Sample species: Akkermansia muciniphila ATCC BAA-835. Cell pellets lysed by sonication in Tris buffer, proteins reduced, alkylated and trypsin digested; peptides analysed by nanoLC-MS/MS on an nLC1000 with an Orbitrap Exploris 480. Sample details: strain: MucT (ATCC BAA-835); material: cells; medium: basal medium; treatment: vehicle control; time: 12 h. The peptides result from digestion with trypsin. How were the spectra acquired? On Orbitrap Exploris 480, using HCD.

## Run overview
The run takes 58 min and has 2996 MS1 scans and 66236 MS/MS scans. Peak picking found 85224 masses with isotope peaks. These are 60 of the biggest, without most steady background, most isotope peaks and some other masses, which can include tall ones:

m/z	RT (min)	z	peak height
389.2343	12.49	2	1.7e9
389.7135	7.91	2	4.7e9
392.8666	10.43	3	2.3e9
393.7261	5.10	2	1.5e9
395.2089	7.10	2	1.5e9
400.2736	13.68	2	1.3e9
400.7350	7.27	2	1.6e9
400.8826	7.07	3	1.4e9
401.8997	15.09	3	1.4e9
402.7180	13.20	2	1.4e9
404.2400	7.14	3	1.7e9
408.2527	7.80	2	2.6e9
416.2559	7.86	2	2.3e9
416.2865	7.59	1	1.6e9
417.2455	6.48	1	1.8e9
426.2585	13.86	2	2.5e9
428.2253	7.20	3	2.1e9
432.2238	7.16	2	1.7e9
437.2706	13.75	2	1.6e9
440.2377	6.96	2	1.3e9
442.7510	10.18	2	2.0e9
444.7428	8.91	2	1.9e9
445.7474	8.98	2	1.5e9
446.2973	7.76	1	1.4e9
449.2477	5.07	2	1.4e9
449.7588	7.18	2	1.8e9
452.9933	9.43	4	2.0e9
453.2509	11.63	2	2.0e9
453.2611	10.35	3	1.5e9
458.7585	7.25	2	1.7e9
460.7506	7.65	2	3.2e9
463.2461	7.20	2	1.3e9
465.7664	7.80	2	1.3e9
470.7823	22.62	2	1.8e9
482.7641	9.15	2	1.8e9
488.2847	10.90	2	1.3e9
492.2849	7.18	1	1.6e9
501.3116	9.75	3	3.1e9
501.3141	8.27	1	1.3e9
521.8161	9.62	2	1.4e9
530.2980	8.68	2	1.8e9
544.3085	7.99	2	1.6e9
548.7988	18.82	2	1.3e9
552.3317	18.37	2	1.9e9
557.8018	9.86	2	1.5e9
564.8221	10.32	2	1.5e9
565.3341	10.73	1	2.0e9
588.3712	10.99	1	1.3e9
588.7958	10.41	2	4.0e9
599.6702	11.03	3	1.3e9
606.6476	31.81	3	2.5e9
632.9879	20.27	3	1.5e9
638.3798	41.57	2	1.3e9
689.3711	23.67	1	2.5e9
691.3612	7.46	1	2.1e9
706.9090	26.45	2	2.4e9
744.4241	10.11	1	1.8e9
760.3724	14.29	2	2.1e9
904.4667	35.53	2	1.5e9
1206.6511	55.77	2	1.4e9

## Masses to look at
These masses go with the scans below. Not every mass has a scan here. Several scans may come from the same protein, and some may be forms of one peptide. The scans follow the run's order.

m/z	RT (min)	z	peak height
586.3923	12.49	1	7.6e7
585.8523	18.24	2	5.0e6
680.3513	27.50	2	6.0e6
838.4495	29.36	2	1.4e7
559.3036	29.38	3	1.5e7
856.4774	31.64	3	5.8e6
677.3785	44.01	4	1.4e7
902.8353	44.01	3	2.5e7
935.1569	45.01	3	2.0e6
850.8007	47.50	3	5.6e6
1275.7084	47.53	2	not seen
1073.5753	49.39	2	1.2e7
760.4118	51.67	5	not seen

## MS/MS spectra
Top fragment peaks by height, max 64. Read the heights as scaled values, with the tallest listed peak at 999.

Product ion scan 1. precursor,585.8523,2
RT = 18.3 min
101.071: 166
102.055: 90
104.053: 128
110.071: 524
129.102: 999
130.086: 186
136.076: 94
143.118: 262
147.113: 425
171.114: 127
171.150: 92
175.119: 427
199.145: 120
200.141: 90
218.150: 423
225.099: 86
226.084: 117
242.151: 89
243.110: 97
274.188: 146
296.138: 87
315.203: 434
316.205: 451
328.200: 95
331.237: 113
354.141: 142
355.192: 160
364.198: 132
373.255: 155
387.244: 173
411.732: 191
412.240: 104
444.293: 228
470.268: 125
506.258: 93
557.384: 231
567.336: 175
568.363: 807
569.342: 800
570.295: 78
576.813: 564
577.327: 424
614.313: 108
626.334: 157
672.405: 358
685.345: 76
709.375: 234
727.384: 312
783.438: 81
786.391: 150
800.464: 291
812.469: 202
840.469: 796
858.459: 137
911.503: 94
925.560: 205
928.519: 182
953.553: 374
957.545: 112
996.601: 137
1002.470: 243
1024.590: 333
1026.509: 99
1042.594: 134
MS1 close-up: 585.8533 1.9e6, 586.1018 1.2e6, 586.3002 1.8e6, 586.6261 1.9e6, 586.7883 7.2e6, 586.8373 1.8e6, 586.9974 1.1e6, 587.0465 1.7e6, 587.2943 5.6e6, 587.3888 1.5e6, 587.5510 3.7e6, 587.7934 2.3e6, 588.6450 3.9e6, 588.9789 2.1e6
Candidate sequences: {"RNGLNATLLAK": "50%", "RNGLNATILAK": "50%"}
Leucine and isoleucine cannot be told apart here.
From: Cysteine synthase (Amuc_2014, B2UP53)
Fragment ions for the first candidate: 129.102 -> y1-H2O+, 840.469 -> b8+, 147.113 -> y1+, 218.150 -> y2+, 953.553 -> b9+, 1024.590 -> b10+, 727.384 -> b7+, 709.375 -> b7-H2O+, 925.560 -> a9+, 812.469 -> a8+, 411.732 -> b8-H2O++, 130.086 -> y1-NH3+, 355.192 -> b7-H2O++, 626.334 -> b6+, 996.601 -> a10+, 364.198 -> b7++, 331.237 -> y3+, 200.141 -> y2-H2O+

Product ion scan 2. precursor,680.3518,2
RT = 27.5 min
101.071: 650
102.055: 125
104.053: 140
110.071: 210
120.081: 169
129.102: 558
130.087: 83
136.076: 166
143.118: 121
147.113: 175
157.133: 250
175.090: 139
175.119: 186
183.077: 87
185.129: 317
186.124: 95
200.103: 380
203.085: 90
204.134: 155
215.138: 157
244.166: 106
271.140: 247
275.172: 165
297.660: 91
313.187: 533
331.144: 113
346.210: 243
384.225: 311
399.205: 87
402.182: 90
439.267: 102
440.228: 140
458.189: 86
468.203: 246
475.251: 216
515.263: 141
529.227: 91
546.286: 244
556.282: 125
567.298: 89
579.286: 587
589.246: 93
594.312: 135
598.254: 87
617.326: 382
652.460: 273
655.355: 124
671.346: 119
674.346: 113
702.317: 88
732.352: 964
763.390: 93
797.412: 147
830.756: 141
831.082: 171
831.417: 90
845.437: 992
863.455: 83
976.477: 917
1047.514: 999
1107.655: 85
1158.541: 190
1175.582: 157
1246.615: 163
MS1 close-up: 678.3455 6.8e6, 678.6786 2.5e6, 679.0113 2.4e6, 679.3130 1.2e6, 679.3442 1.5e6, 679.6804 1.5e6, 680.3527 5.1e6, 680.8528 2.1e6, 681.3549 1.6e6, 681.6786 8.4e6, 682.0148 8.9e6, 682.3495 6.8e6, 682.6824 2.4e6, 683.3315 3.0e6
Candidate sequences: {"IAQAMIDAAEAAGK": "99%"}
From: Cysteine synthase (Amuc_2014, B2UP53)
Fragment ions: 1047.514 -> y11+, 845.437 -> y9+, 732.352 -> y8+, 976.477 -> y10+, 101.071 -> immonium Q, 579.286 -> y12-H2O++, 129.102 -> y1-H2O+, 313.187 -> b3+, 617.326 -> y7+, 200.103 -> AQ internal, 185.129 -> b2+, 384.225 -> b4+, 157.133 -> a2+, 271.140 -> AQA internal, 546.286 -> y6+, 346.210 -> y4+, 475.251 -> y5+, 1158.541 -> y12-NH3+, 147.113 -> y1+, 275.172 -> y3+, 1246.615 -> y13+, 1175.582 -> y12+, 204.134 -> y2+, 515.263 -> b5+, 104.053 -> immonium M, 175.090 -> AM-CO internal, 102.055 -> immonium E, 671.346 -> p-H2O++, 331.144 -> QAM internal, 186.124 -> y2-H2O+, 402.182 -> AQAM internal, 203.085 -> AM internal, 130.087 -> y1-NH3+

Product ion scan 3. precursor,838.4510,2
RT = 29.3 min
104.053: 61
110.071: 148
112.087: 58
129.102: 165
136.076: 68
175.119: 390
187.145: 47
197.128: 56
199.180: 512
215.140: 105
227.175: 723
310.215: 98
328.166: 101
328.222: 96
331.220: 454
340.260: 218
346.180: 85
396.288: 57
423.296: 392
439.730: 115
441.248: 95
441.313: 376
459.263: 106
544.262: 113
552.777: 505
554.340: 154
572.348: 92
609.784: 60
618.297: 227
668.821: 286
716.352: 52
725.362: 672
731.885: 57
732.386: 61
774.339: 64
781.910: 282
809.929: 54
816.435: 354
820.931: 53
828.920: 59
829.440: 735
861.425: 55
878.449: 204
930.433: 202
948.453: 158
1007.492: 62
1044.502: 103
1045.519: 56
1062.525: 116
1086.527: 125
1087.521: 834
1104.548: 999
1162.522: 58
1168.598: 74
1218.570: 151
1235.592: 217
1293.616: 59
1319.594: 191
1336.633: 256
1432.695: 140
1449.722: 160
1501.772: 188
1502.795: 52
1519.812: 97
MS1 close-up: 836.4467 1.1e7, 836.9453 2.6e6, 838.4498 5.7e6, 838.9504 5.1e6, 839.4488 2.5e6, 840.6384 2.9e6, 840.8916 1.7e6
Candidate sequences: {"IILTMPETMSVERR": "99%"}
From: Cysteine synthase (Amuc_2014, B2UP53)
Fragment ions: 1104.548 -> y9+, 1087.521 -> y9-NH3+, 829.440 -> p-H2O++, 227.175 -> b2+, 725.362 -> y12++, 199.180 -> a2+, 552.777 -> y9++, 331.220 -> y2+, 423.296 -> b4-H2O+, 175.119 -> y1+, 668.821 -> y11++, 781.910 -> y13++, 1336.633 -> y11+, 618.297 -> y10++, 340.260 -> b3+, 1235.592 -> y10+, 878.449 -> y7+, 1501.772 -> b13+, 1449.722 -> y12+, 554.340 -> b5-H2O+, 1218.570 -> y10-NH3+, 1432.695 -> y12-NH3+, 1086.527 -> y9-H2O+, 439.730 -> y7++, 544.262 -> y9-NH3++, 459.263 -> ILTM internal, 215.140 -> LT internal, 328.166 -> LTM-H2O internal, 310.215 -> ILT-H2O internal, 328.222 -> ILT internal, 572.348 -> b5+, 346.180 -> LTM internal, 1007.492 -> y8+, 104.053 -> immonium M, 609.784 -> y10-NH3++, 112.087 -> immonium R-NH3, 197.128 -> LT-H2O internal, 861.425 -> y7-NH3+, 716.352 -> y12-H2O++, 187.145 -> LT-CO internal

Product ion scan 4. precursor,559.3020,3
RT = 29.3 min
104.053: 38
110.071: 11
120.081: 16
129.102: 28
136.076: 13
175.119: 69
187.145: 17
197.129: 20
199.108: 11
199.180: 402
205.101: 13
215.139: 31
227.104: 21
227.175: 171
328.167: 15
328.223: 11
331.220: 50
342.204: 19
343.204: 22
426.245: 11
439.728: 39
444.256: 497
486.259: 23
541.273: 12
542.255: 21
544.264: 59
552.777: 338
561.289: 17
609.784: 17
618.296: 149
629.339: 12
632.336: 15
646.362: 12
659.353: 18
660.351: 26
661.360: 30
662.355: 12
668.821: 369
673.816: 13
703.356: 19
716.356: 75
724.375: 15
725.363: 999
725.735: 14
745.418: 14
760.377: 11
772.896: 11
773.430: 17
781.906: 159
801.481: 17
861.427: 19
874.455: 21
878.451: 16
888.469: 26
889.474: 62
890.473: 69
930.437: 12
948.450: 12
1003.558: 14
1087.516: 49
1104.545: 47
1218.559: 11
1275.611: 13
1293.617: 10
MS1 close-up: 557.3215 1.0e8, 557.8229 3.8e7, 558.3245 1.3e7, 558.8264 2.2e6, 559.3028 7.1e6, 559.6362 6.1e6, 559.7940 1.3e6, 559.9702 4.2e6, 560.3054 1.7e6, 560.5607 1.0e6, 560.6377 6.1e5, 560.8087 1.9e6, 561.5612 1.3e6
Same neutral mass as scan 3, in a different charge state and at about the same time. Shared peaks include that scan's y7+, y7++, y9+, y9++, y10++, y11++, y12++ and y13++.
Candidate sequences: {"IILTMPETMSVERR": "99%"}
From: Cysteine synthase (Amuc_2014, B2UP53)
Fragment ions: 725.363 -> y12++, 199.180 -> a2+, 668.821 -> y11++, 552.777 -> y9++, 227.175 -> b2+, 781.906 -> y13++, 618.296 -> y10++, 716.356 -> y12-H2O++, 175.119 -> y1+, 544.264 -> y9-NH3++, 331.220 -> y2+, 1087.516 -> y9-NH3+, 1104.545 -> y9+, 439.728 -> y7++, 104.053 -> immonium M, 215.139 -> LT internal, 227.104 -> PE internal, 197.129 -> LT-H2O internal, 861.427 -> y7-NH3+, 187.145 -> LT-CO internal, 609.784 -> y10-NH3++, 878.451 -> y7+, 629.339 -> y5-NH3+, 646.362 -> y5+, 772.896 -> y13-H2O++, 328.223 -> ILT internal, 199.108 -> PE-CO internal, 760.377 -> y6-NH3+, 1218.559 -> y10-NH3+

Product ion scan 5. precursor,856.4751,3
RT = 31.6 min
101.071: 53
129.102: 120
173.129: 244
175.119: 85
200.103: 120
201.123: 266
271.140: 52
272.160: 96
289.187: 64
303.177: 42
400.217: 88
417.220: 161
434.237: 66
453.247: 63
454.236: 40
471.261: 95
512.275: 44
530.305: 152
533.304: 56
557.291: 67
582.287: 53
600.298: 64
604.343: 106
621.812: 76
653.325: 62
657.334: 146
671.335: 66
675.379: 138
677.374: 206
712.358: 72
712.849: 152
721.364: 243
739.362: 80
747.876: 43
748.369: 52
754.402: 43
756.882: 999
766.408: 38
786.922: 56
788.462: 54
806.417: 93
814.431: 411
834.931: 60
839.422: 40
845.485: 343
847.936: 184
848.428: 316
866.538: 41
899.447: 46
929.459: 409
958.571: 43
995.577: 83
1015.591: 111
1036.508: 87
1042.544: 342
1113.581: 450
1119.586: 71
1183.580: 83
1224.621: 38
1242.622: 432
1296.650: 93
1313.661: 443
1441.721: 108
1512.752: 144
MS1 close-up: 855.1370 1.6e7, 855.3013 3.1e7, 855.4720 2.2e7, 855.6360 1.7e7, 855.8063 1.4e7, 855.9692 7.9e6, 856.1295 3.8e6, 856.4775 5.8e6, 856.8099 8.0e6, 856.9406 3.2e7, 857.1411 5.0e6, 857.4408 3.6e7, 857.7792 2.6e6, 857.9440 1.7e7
Candidate sequences: {"LKPDSVIIEPTSGNTGIGLAAVATSR": "90%"}
From: Cysteine synthase (Amuc_2014, B2UP53)
Fragment ions: 845.485 -> y9+, 675.379 -> y7+, 1015.591 -> y11+, 604.343 -> y6+, 175.119 -> y1+, 995.577 -> b9+, 434.237 -> y4+, 533.304 -> y5+, 786.922 -> y17++, 788.462 -> y8+, 958.571 -> y10+, 866.538 -> b8+
Looks chimeric with: TVAQAEALDHFLNQR, 2+, precursor 856.94. Ions: 201.123 -> b2+, 272.160 -> b3+, 303.177 -> y2+, 400.217 -> b4+, 417.220 -> y3+, 530.305 -> y4+, 600.298 -> b6+, 671.335 -> b7+, 677.374 -> y5+, 814.431 -> y6+, 899.447 -> b9+, 929.459 -> y7+, 1036.508 -> b10+, 1042.544 -> y8+, 1113.581 -> y9+, 1183.580 -> b11+, 1242.622 -> y10+, 1313.661 -> y11+, 1441.721 -> y12+, 1512.752 -> y13+

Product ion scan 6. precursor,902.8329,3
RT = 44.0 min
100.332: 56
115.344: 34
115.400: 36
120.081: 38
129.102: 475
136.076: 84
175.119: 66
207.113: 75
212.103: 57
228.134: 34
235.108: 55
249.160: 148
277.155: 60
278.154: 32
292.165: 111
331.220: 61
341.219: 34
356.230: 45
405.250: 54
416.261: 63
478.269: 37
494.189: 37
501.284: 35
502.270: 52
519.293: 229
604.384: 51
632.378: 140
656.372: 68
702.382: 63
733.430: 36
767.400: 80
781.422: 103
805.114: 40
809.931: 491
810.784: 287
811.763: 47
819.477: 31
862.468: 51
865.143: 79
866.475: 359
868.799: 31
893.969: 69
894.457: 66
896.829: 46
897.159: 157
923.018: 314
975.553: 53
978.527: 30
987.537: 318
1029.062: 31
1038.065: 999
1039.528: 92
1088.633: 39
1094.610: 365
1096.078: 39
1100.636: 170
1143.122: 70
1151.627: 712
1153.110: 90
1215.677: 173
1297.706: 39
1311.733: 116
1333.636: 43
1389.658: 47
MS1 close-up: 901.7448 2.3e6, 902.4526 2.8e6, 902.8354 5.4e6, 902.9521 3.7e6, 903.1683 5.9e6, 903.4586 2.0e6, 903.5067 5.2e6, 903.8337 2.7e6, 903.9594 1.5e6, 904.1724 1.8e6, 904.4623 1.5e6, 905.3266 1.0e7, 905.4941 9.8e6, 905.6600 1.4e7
Candidate sequences: {"IYKNITELIGGTPLLELTNYERR": "99%"}
From: Cysteine synthase (Amuc_2014, B2UP53)
Fragment ions: 1038.065 -> y18++, 1151.627 -> y20++, 809.931 -> y14++, 1094.610 -> y19++, 866.475 -> y15++, 987.537 -> y17++, 923.018 -> y16++, 810.784 -> y21+++, 519.293 -> b4+, 1215.677 -> y21++, 897.159 -> p-NH3+++, 249.160 -> a2+, 632.378 -> b5+, 292.165 -> YK internal, 781.422 -> y13++, 136.076 -> immonium Y, 865.143 -> y22+++, 1143.122 -> y20-NH3++, 175.119 -> y1+, 702.382 -> y11++, 331.220 -> y2+, 277.155 -> b2+, 405.250 -> b3+, 975.553 -> b8+, 502.270 -> b4-NH3+, 604.384 -> a5+, 862.468 -> b7+, 896.829 -> p-H2O+++, 356.230 -> KNI internal, 1088.633 -> b9+, 733.430 -> b6+, 501.284 -> b4-H2O+, 228.134 -> NI internal, 341.219 -> LIGG internal, 1029.062 -> y18-H2O++, 978.527 -> y17-H2O++

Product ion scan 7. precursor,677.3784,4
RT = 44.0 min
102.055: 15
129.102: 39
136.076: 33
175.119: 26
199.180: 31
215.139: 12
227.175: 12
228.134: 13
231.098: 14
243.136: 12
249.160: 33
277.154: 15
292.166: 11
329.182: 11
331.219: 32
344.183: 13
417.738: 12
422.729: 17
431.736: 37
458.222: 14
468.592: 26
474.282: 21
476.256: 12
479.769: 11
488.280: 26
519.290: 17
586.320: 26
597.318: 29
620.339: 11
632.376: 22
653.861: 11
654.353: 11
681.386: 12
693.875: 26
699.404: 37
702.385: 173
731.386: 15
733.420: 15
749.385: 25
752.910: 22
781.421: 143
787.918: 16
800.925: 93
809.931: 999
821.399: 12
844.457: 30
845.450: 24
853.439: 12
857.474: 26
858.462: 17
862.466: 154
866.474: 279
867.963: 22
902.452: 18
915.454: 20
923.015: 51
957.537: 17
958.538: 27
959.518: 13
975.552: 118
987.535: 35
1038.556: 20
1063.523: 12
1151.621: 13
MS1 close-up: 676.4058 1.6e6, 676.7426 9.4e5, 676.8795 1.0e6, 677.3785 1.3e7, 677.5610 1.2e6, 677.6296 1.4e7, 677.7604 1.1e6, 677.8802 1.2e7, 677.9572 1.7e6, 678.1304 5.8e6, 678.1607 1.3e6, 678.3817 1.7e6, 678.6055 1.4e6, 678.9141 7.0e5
Same neutral mass as scan 6, at another charge and at about the same time. Shared peaks include that scan's y2+, y11++, y13++, y14++, y15++, y16++, y17++ and y20++.
Candidate sequences: {"IYKNITELIGGTPLLELTNYERR": "99%"}
From: Cysteine synthase (Amuc_2014, B2UP53)
Fragment ions: 809.931 -> y14++, 866.474 -> y15++, 702.385 -> y11++, 862.466 -> b7+, 781.421 -> y13++, 975.552 -> b8+, 800.925 -> y14-H2O++, 923.015 -> y16++, 431.736 -> b7++, 987.535 -> y17++, 136.076 -> immonium Y, 249.160 -> a2+, 331.219 -> y2+, 199.180 -> LI-CO internal, 844.457 -> b7-H2O+, 597.318 -> y9++, 175.119 -> y1+, 857.474 -> y15-H2O++, 693.875 -> y11-NH3++, 488.280 -> b8++, 468.592 -> y11+++, 752.910 -> y12++, 632.376 -> b5+, 519.290 -> b4+, 422.729 -> b7-H2O++, 957.537 -> b8-H2O+, 733.420 -> b6+, 102.055 -> immonium E, 277.154 -> b2+, 231.098 -> TE internal, 458.222 -> NITE internal, 228.134 -> NI internal, 1151.621 -> y20++, 344.183 -> ITE internal, 243.136 -> EL internal, 476.256 -> y7++, 215.139 -> IT internal, 1063.523 -> y8-NH3+, 227.175 -> LI internal, 329.182 -> NIT internal, 653.861 -> y10++, 479.769 -> b8-NH3++, 292.166 -> YK internal

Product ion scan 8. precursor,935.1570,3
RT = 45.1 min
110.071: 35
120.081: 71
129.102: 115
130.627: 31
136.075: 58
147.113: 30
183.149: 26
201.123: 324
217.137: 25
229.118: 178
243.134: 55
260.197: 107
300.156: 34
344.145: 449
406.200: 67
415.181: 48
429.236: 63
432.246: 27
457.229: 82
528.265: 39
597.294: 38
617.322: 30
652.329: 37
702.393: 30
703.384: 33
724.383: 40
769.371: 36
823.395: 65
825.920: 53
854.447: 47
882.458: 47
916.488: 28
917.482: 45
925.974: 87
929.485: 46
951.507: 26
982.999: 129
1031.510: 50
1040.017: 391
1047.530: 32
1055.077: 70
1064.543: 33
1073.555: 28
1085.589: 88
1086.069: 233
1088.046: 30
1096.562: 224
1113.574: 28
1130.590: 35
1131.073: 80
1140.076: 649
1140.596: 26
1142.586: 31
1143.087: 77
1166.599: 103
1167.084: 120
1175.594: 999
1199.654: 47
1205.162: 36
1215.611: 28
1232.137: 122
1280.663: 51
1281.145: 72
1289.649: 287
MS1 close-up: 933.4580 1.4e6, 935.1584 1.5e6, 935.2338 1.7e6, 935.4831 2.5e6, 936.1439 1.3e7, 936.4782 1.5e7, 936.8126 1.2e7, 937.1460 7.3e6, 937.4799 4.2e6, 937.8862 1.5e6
Candidate sequences: {"DIDIAALNNVLIERGMQLGNGYGDLK as its M+1 isotope": "90%"}
Fragment ions: 344.145 -> b3+, 201.123 -> a2+, 229.118 -> b2+, 129.102 -> y1-H2O+, 260.197 -> y2+, 457.229 -> b4+, 823.395 -> y8+, 429.236 -> a4+, 136.075 -> immonium Y, 825.920 -> y15++, 882.458 -> y16++, 528.265 -> b5+, 652.329 -> y6+, 769.371 -> y14++, 300.156 -> DIA internal, 1064.543 -> y10+, 147.113 -> y1+, 432.246 -> y4+

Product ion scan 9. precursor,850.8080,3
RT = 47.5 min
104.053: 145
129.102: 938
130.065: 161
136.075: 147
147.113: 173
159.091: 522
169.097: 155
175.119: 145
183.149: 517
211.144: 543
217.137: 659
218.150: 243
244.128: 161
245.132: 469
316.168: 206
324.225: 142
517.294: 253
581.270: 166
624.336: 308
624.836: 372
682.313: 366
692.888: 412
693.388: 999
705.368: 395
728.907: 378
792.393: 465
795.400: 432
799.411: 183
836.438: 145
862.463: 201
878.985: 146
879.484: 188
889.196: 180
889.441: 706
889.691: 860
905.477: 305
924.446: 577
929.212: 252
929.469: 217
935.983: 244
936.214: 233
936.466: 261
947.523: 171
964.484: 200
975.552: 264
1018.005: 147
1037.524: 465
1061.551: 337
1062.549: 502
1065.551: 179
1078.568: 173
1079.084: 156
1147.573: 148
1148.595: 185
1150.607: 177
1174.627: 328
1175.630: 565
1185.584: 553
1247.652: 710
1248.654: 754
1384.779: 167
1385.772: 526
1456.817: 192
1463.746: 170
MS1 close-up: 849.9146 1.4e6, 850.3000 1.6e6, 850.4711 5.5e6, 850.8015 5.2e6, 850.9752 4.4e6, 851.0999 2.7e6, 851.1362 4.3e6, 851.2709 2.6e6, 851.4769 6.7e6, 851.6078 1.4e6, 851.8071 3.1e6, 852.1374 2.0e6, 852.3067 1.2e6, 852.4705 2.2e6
Compared with scan 6, the neutral mass is about 156.07 Da lighter. Recurring here: scan 6's b7+, b8+ and y1+. Moved by the same mass, divided by the ion's charge: scan 6's y11++ to 624.336 (y10++ here).
Candidate sequences: {"IYKNITELIGGTPLLELTNYER": "90%"}
From: Cysteine synthase (Amuc_2014, B2UP53)
Fragment ions: 1248.654 -> y10+ M+1, 1247.652 -> y10+, 924.446 -> y7+, 1037.524 -> y8+, 795.400 -> y6+, 624.836 -> y10++ M+1, 682.313 -> y5+, 624.336 -> y10++, 975.552 -> b8+, 862.463 -> b7+, 1150.607 -> y9+, 581.270 -> y4+, 136.075 -> immonium Y, 175.119 -> y1+, 836.438 -> y15-NH3++
Looks chimeric with: MIAPIIDQLSTELAGK, 2+, precursor 850.47. Ions: 147.113 -> y1+, 245.132 -> b2+, 316.168 -> b3+, 517.294 -> y5+, 1061.551 -> y10+, 1174.627 -> y11+

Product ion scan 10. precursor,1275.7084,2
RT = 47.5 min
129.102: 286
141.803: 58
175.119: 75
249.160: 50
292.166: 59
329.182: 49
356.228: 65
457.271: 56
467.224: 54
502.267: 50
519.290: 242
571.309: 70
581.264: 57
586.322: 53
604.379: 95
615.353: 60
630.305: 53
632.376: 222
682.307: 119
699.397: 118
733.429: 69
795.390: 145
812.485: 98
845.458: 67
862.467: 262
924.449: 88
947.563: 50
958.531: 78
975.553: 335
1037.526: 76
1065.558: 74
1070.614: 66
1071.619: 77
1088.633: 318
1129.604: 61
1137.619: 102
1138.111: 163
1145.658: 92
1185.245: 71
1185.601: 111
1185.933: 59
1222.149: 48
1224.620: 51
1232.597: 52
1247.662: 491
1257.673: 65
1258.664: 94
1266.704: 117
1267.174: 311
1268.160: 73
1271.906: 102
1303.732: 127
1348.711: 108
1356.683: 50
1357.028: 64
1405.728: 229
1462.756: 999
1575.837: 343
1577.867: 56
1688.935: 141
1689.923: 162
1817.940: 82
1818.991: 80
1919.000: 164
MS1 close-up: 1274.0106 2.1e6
The same neutral mass as scan 9, at another charge and at about the same time. Shared peaks include that scan's b8+, y1+, y4+, y5+, y6+, y7+, y8+ and y10+.
Candidate sequences: {"IYKNITELIGGTPLLELTNYER": "90%"}
From: Cysteine synthase (Amuc_2014, B2UP53)
Fragment ions: 1462.756 -> y13+, 1247.662 -> y10+, 1575.837 -> y14+, 975.553 -> b8+, 1088.633 -> b9+, 1267.174 -> p-NH3++, 862.467 -> b7+, 519.290 -> b4+, 1405.728 -> y12+, 632.376 -> b5+, 1919.000 -> y17+, 1138.111 -> y20++ M+1, 795.390 -> y6+, 1688.935 -> y15+, 1303.732 -> b12+, 682.307 -> y5+, 1266.704 -> p-H2O++, 1348.711 -> y11+, 1137.619 -> y20++, 604.379 -> a5+, 1145.658 -> b10+, 924.449 -> y7+, 1817.940 -> y16+, 958.531 -> b8-NH3+, 1071.619 -> b9-NH3+, 1037.526 -> y8+, 175.119 -> y1+, 733.429 -> b6+, 1070.614 -> b9-H2O+, 356.228 -> KNI internal, 615.353 -> b5-NH3+, 292.166 -> YK internal, 581.264 -> y4+, 467.224 -> y3+, 249.160 -> a2+, 502.267 -> b4-NH3+, 329.182 -> NIT internal

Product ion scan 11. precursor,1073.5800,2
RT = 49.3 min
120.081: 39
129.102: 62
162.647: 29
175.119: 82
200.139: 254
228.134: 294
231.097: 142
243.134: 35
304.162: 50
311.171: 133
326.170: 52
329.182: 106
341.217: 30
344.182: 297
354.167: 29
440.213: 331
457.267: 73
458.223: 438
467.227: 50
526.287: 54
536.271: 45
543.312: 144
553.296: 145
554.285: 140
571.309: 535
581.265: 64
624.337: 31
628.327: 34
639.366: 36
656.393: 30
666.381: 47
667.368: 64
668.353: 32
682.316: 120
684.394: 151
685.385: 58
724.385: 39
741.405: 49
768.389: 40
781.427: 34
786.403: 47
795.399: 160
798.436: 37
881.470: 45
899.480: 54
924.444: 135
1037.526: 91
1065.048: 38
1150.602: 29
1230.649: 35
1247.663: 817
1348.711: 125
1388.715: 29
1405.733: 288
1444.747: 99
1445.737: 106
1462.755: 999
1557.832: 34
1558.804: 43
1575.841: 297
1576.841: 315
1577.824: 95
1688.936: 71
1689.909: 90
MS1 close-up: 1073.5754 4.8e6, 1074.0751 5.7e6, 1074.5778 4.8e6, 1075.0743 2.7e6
Compared with scan 9, the neutral mass is about 404.26 Da lighter. The peaks in common include scan 9's y4+, y5+, y6+, y7+, y8+, y9+, y10+ and y10++. Shifted by that mass: that scan's b8+ to 571.309 (b5+ here).
Candidate sequences: {"NITELIGGTPLLELTNYER": "99%"}
From: Cysteine synthase (Amuc_2014, B2UP53)
Fragment ions: 1462.755 -> y13+, 1247.663 -> y10+, 571.309 -> b5+, 458.223 -> b4+, 440.213 -> b4-H2O+, 1576.841 -> y14+ M+1, 344.182 -> ITE internal, 1575.841 -> y14+, 228.134 -> b2+, 1405.733 -> y12+, 200.139 -> a2+, 795.399 -> y6+, 684.394 -> b6+, 553.296 -> b5-H2O+, 543.312 -> a5+, 231.097 -> TE internal, 554.285 -> b5-NH3+, 924.444 -> y7+, 311.171 -> b3-H2O+, 1348.711 -> y11+, 682.316 -> y5+, 329.182 -> b3+, 1445.737 -> y13-NH3+, 1444.747 -> y13-H2O+, 1037.526 -> y8+, 175.119 -> y1+, 457.267 -> ITEL internal, 1688.936 -> y15+, 581.265 -> y4+, 667.368 -> b6-NH3+, 899.480 -> b9+, 326.170 -> ITE-H2O internal, 304.162 -> y2+, 467.227 -> y3+, 666.381 -> b6-H2O+, 881.470 -> b9-H2O+, 1558.804 -> y14-NH3+, 724.385 -> b7-NH3+, 798.436 -> b8+, 243.134 -> EL internal, 1557.832 -> y14-H2O+, 624.337 -> y10++, 656.393 -> a6+, 341.217 -> LIGG internal, 1388.715 -> y12-NH3+, 1150.602 -> y9+

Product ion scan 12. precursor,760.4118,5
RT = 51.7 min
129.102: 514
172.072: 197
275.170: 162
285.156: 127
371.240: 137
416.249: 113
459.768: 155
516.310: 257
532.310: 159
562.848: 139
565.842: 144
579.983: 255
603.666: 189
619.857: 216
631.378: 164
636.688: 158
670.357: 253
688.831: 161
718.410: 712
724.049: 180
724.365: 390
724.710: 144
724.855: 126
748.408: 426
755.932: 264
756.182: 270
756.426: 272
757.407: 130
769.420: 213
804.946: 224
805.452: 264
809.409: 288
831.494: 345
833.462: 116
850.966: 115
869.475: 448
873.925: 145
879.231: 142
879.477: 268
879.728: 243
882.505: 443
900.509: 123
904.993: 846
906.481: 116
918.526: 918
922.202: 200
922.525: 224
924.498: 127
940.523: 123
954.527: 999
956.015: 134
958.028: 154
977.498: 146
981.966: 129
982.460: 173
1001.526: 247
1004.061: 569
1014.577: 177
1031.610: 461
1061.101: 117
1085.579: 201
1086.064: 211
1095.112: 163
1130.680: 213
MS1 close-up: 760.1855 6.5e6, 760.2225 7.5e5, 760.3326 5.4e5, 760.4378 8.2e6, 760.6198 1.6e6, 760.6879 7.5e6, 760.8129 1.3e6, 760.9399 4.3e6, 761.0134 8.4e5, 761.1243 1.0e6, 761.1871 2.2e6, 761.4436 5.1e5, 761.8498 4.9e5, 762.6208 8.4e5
Candidate sequences: {"NGLNATLLAKLEYLNPAGSVKDRIAQAMIDAAEAAGK": "30%", "NGLNATILAKLEYLNPAGSVKDRIAQAMIDAAEAAGK": "30%"}
Leucine and isoleucine cannot be told apart here.
From: Cysteine synthase (Amuc_2014, B2UP53), if the peptide is right
Fragment ions for the first candidate: 129.102 -> y1-H2O+, 1001.526 -> y20++, 619.857 -> b12++, 1085.579 -> y22++, 172.072 -> b2+, 724.049 -> y22+++, 275.170 -> y3+, 285.156 -> b3+
Looks chimeric with: ITRPSDVLKLDQEIEAVVLSISVKEQK, 4+, precursor 760.19. Ions: 371.240 -> b3+, 532.310 -> y4+, 631.378 -> y5+, 670.357 -> b6+, 718.410 -> y6+, 769.420 -> b7+, 831.494 -> y7+, 882.505 -> b8+, 918.526 -> y8+, 1031.610 -> y9+, 1130.680 -> y10+

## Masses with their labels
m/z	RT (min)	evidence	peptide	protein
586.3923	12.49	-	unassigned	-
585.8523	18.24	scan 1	RNGLNATLLAK (I or L uncertain)	Cysteine synthase (B2UP53)
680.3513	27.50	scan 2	IAQAMIDAAEAAGK	Cysteine synthase (B2UP53)
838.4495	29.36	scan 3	IILTMPETMSVERR	Cysteine synthase (B2UP53)
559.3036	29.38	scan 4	IILTMPETMSVERR	Cysteine synthase (B2UP53)
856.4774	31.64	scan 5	LKPDSVIIEPTSGNTGIGLAAVATSR	Cysteine synthase (B2UP53)
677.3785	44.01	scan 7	IYKNITELIGGTPLLELTNYERR	Cysteine synthase (B2UP53)
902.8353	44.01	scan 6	IYKNITELIGGTPLLELTNYERR	Cysteine synthase (B2UP53)
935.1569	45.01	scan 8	DIDIAALNNVLIERGMQLGNGYGDLK as its M+1 isotope	-
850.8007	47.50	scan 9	IYKNITELIGGTPLLELTNYER	Cysteine synthase (B2UP53)
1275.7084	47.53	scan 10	IYKNITELIGGTPLLELTNYER	Cysteine synthase (B2UP53)
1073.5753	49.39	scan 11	NITELIGGTPLLELTNYER	Cysteine synthase (B2UP53)
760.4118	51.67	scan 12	NGLNATLLAKLEYLNPAGSVKDRIAQAMIDAAEAAGK (only a guess)	Cysteine synthase (B2UP53), if the peptide is right

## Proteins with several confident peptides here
- Scans 1, 2, 3, 4, 5, 6, 7, 9, 10 and 11: 7 peptides of Cysteine synthase (Amuc_2014, B2UP53). These scans cover residues 3-35, 49-88 and 92-105 of its 309 residues. Scan 12 may belong here too.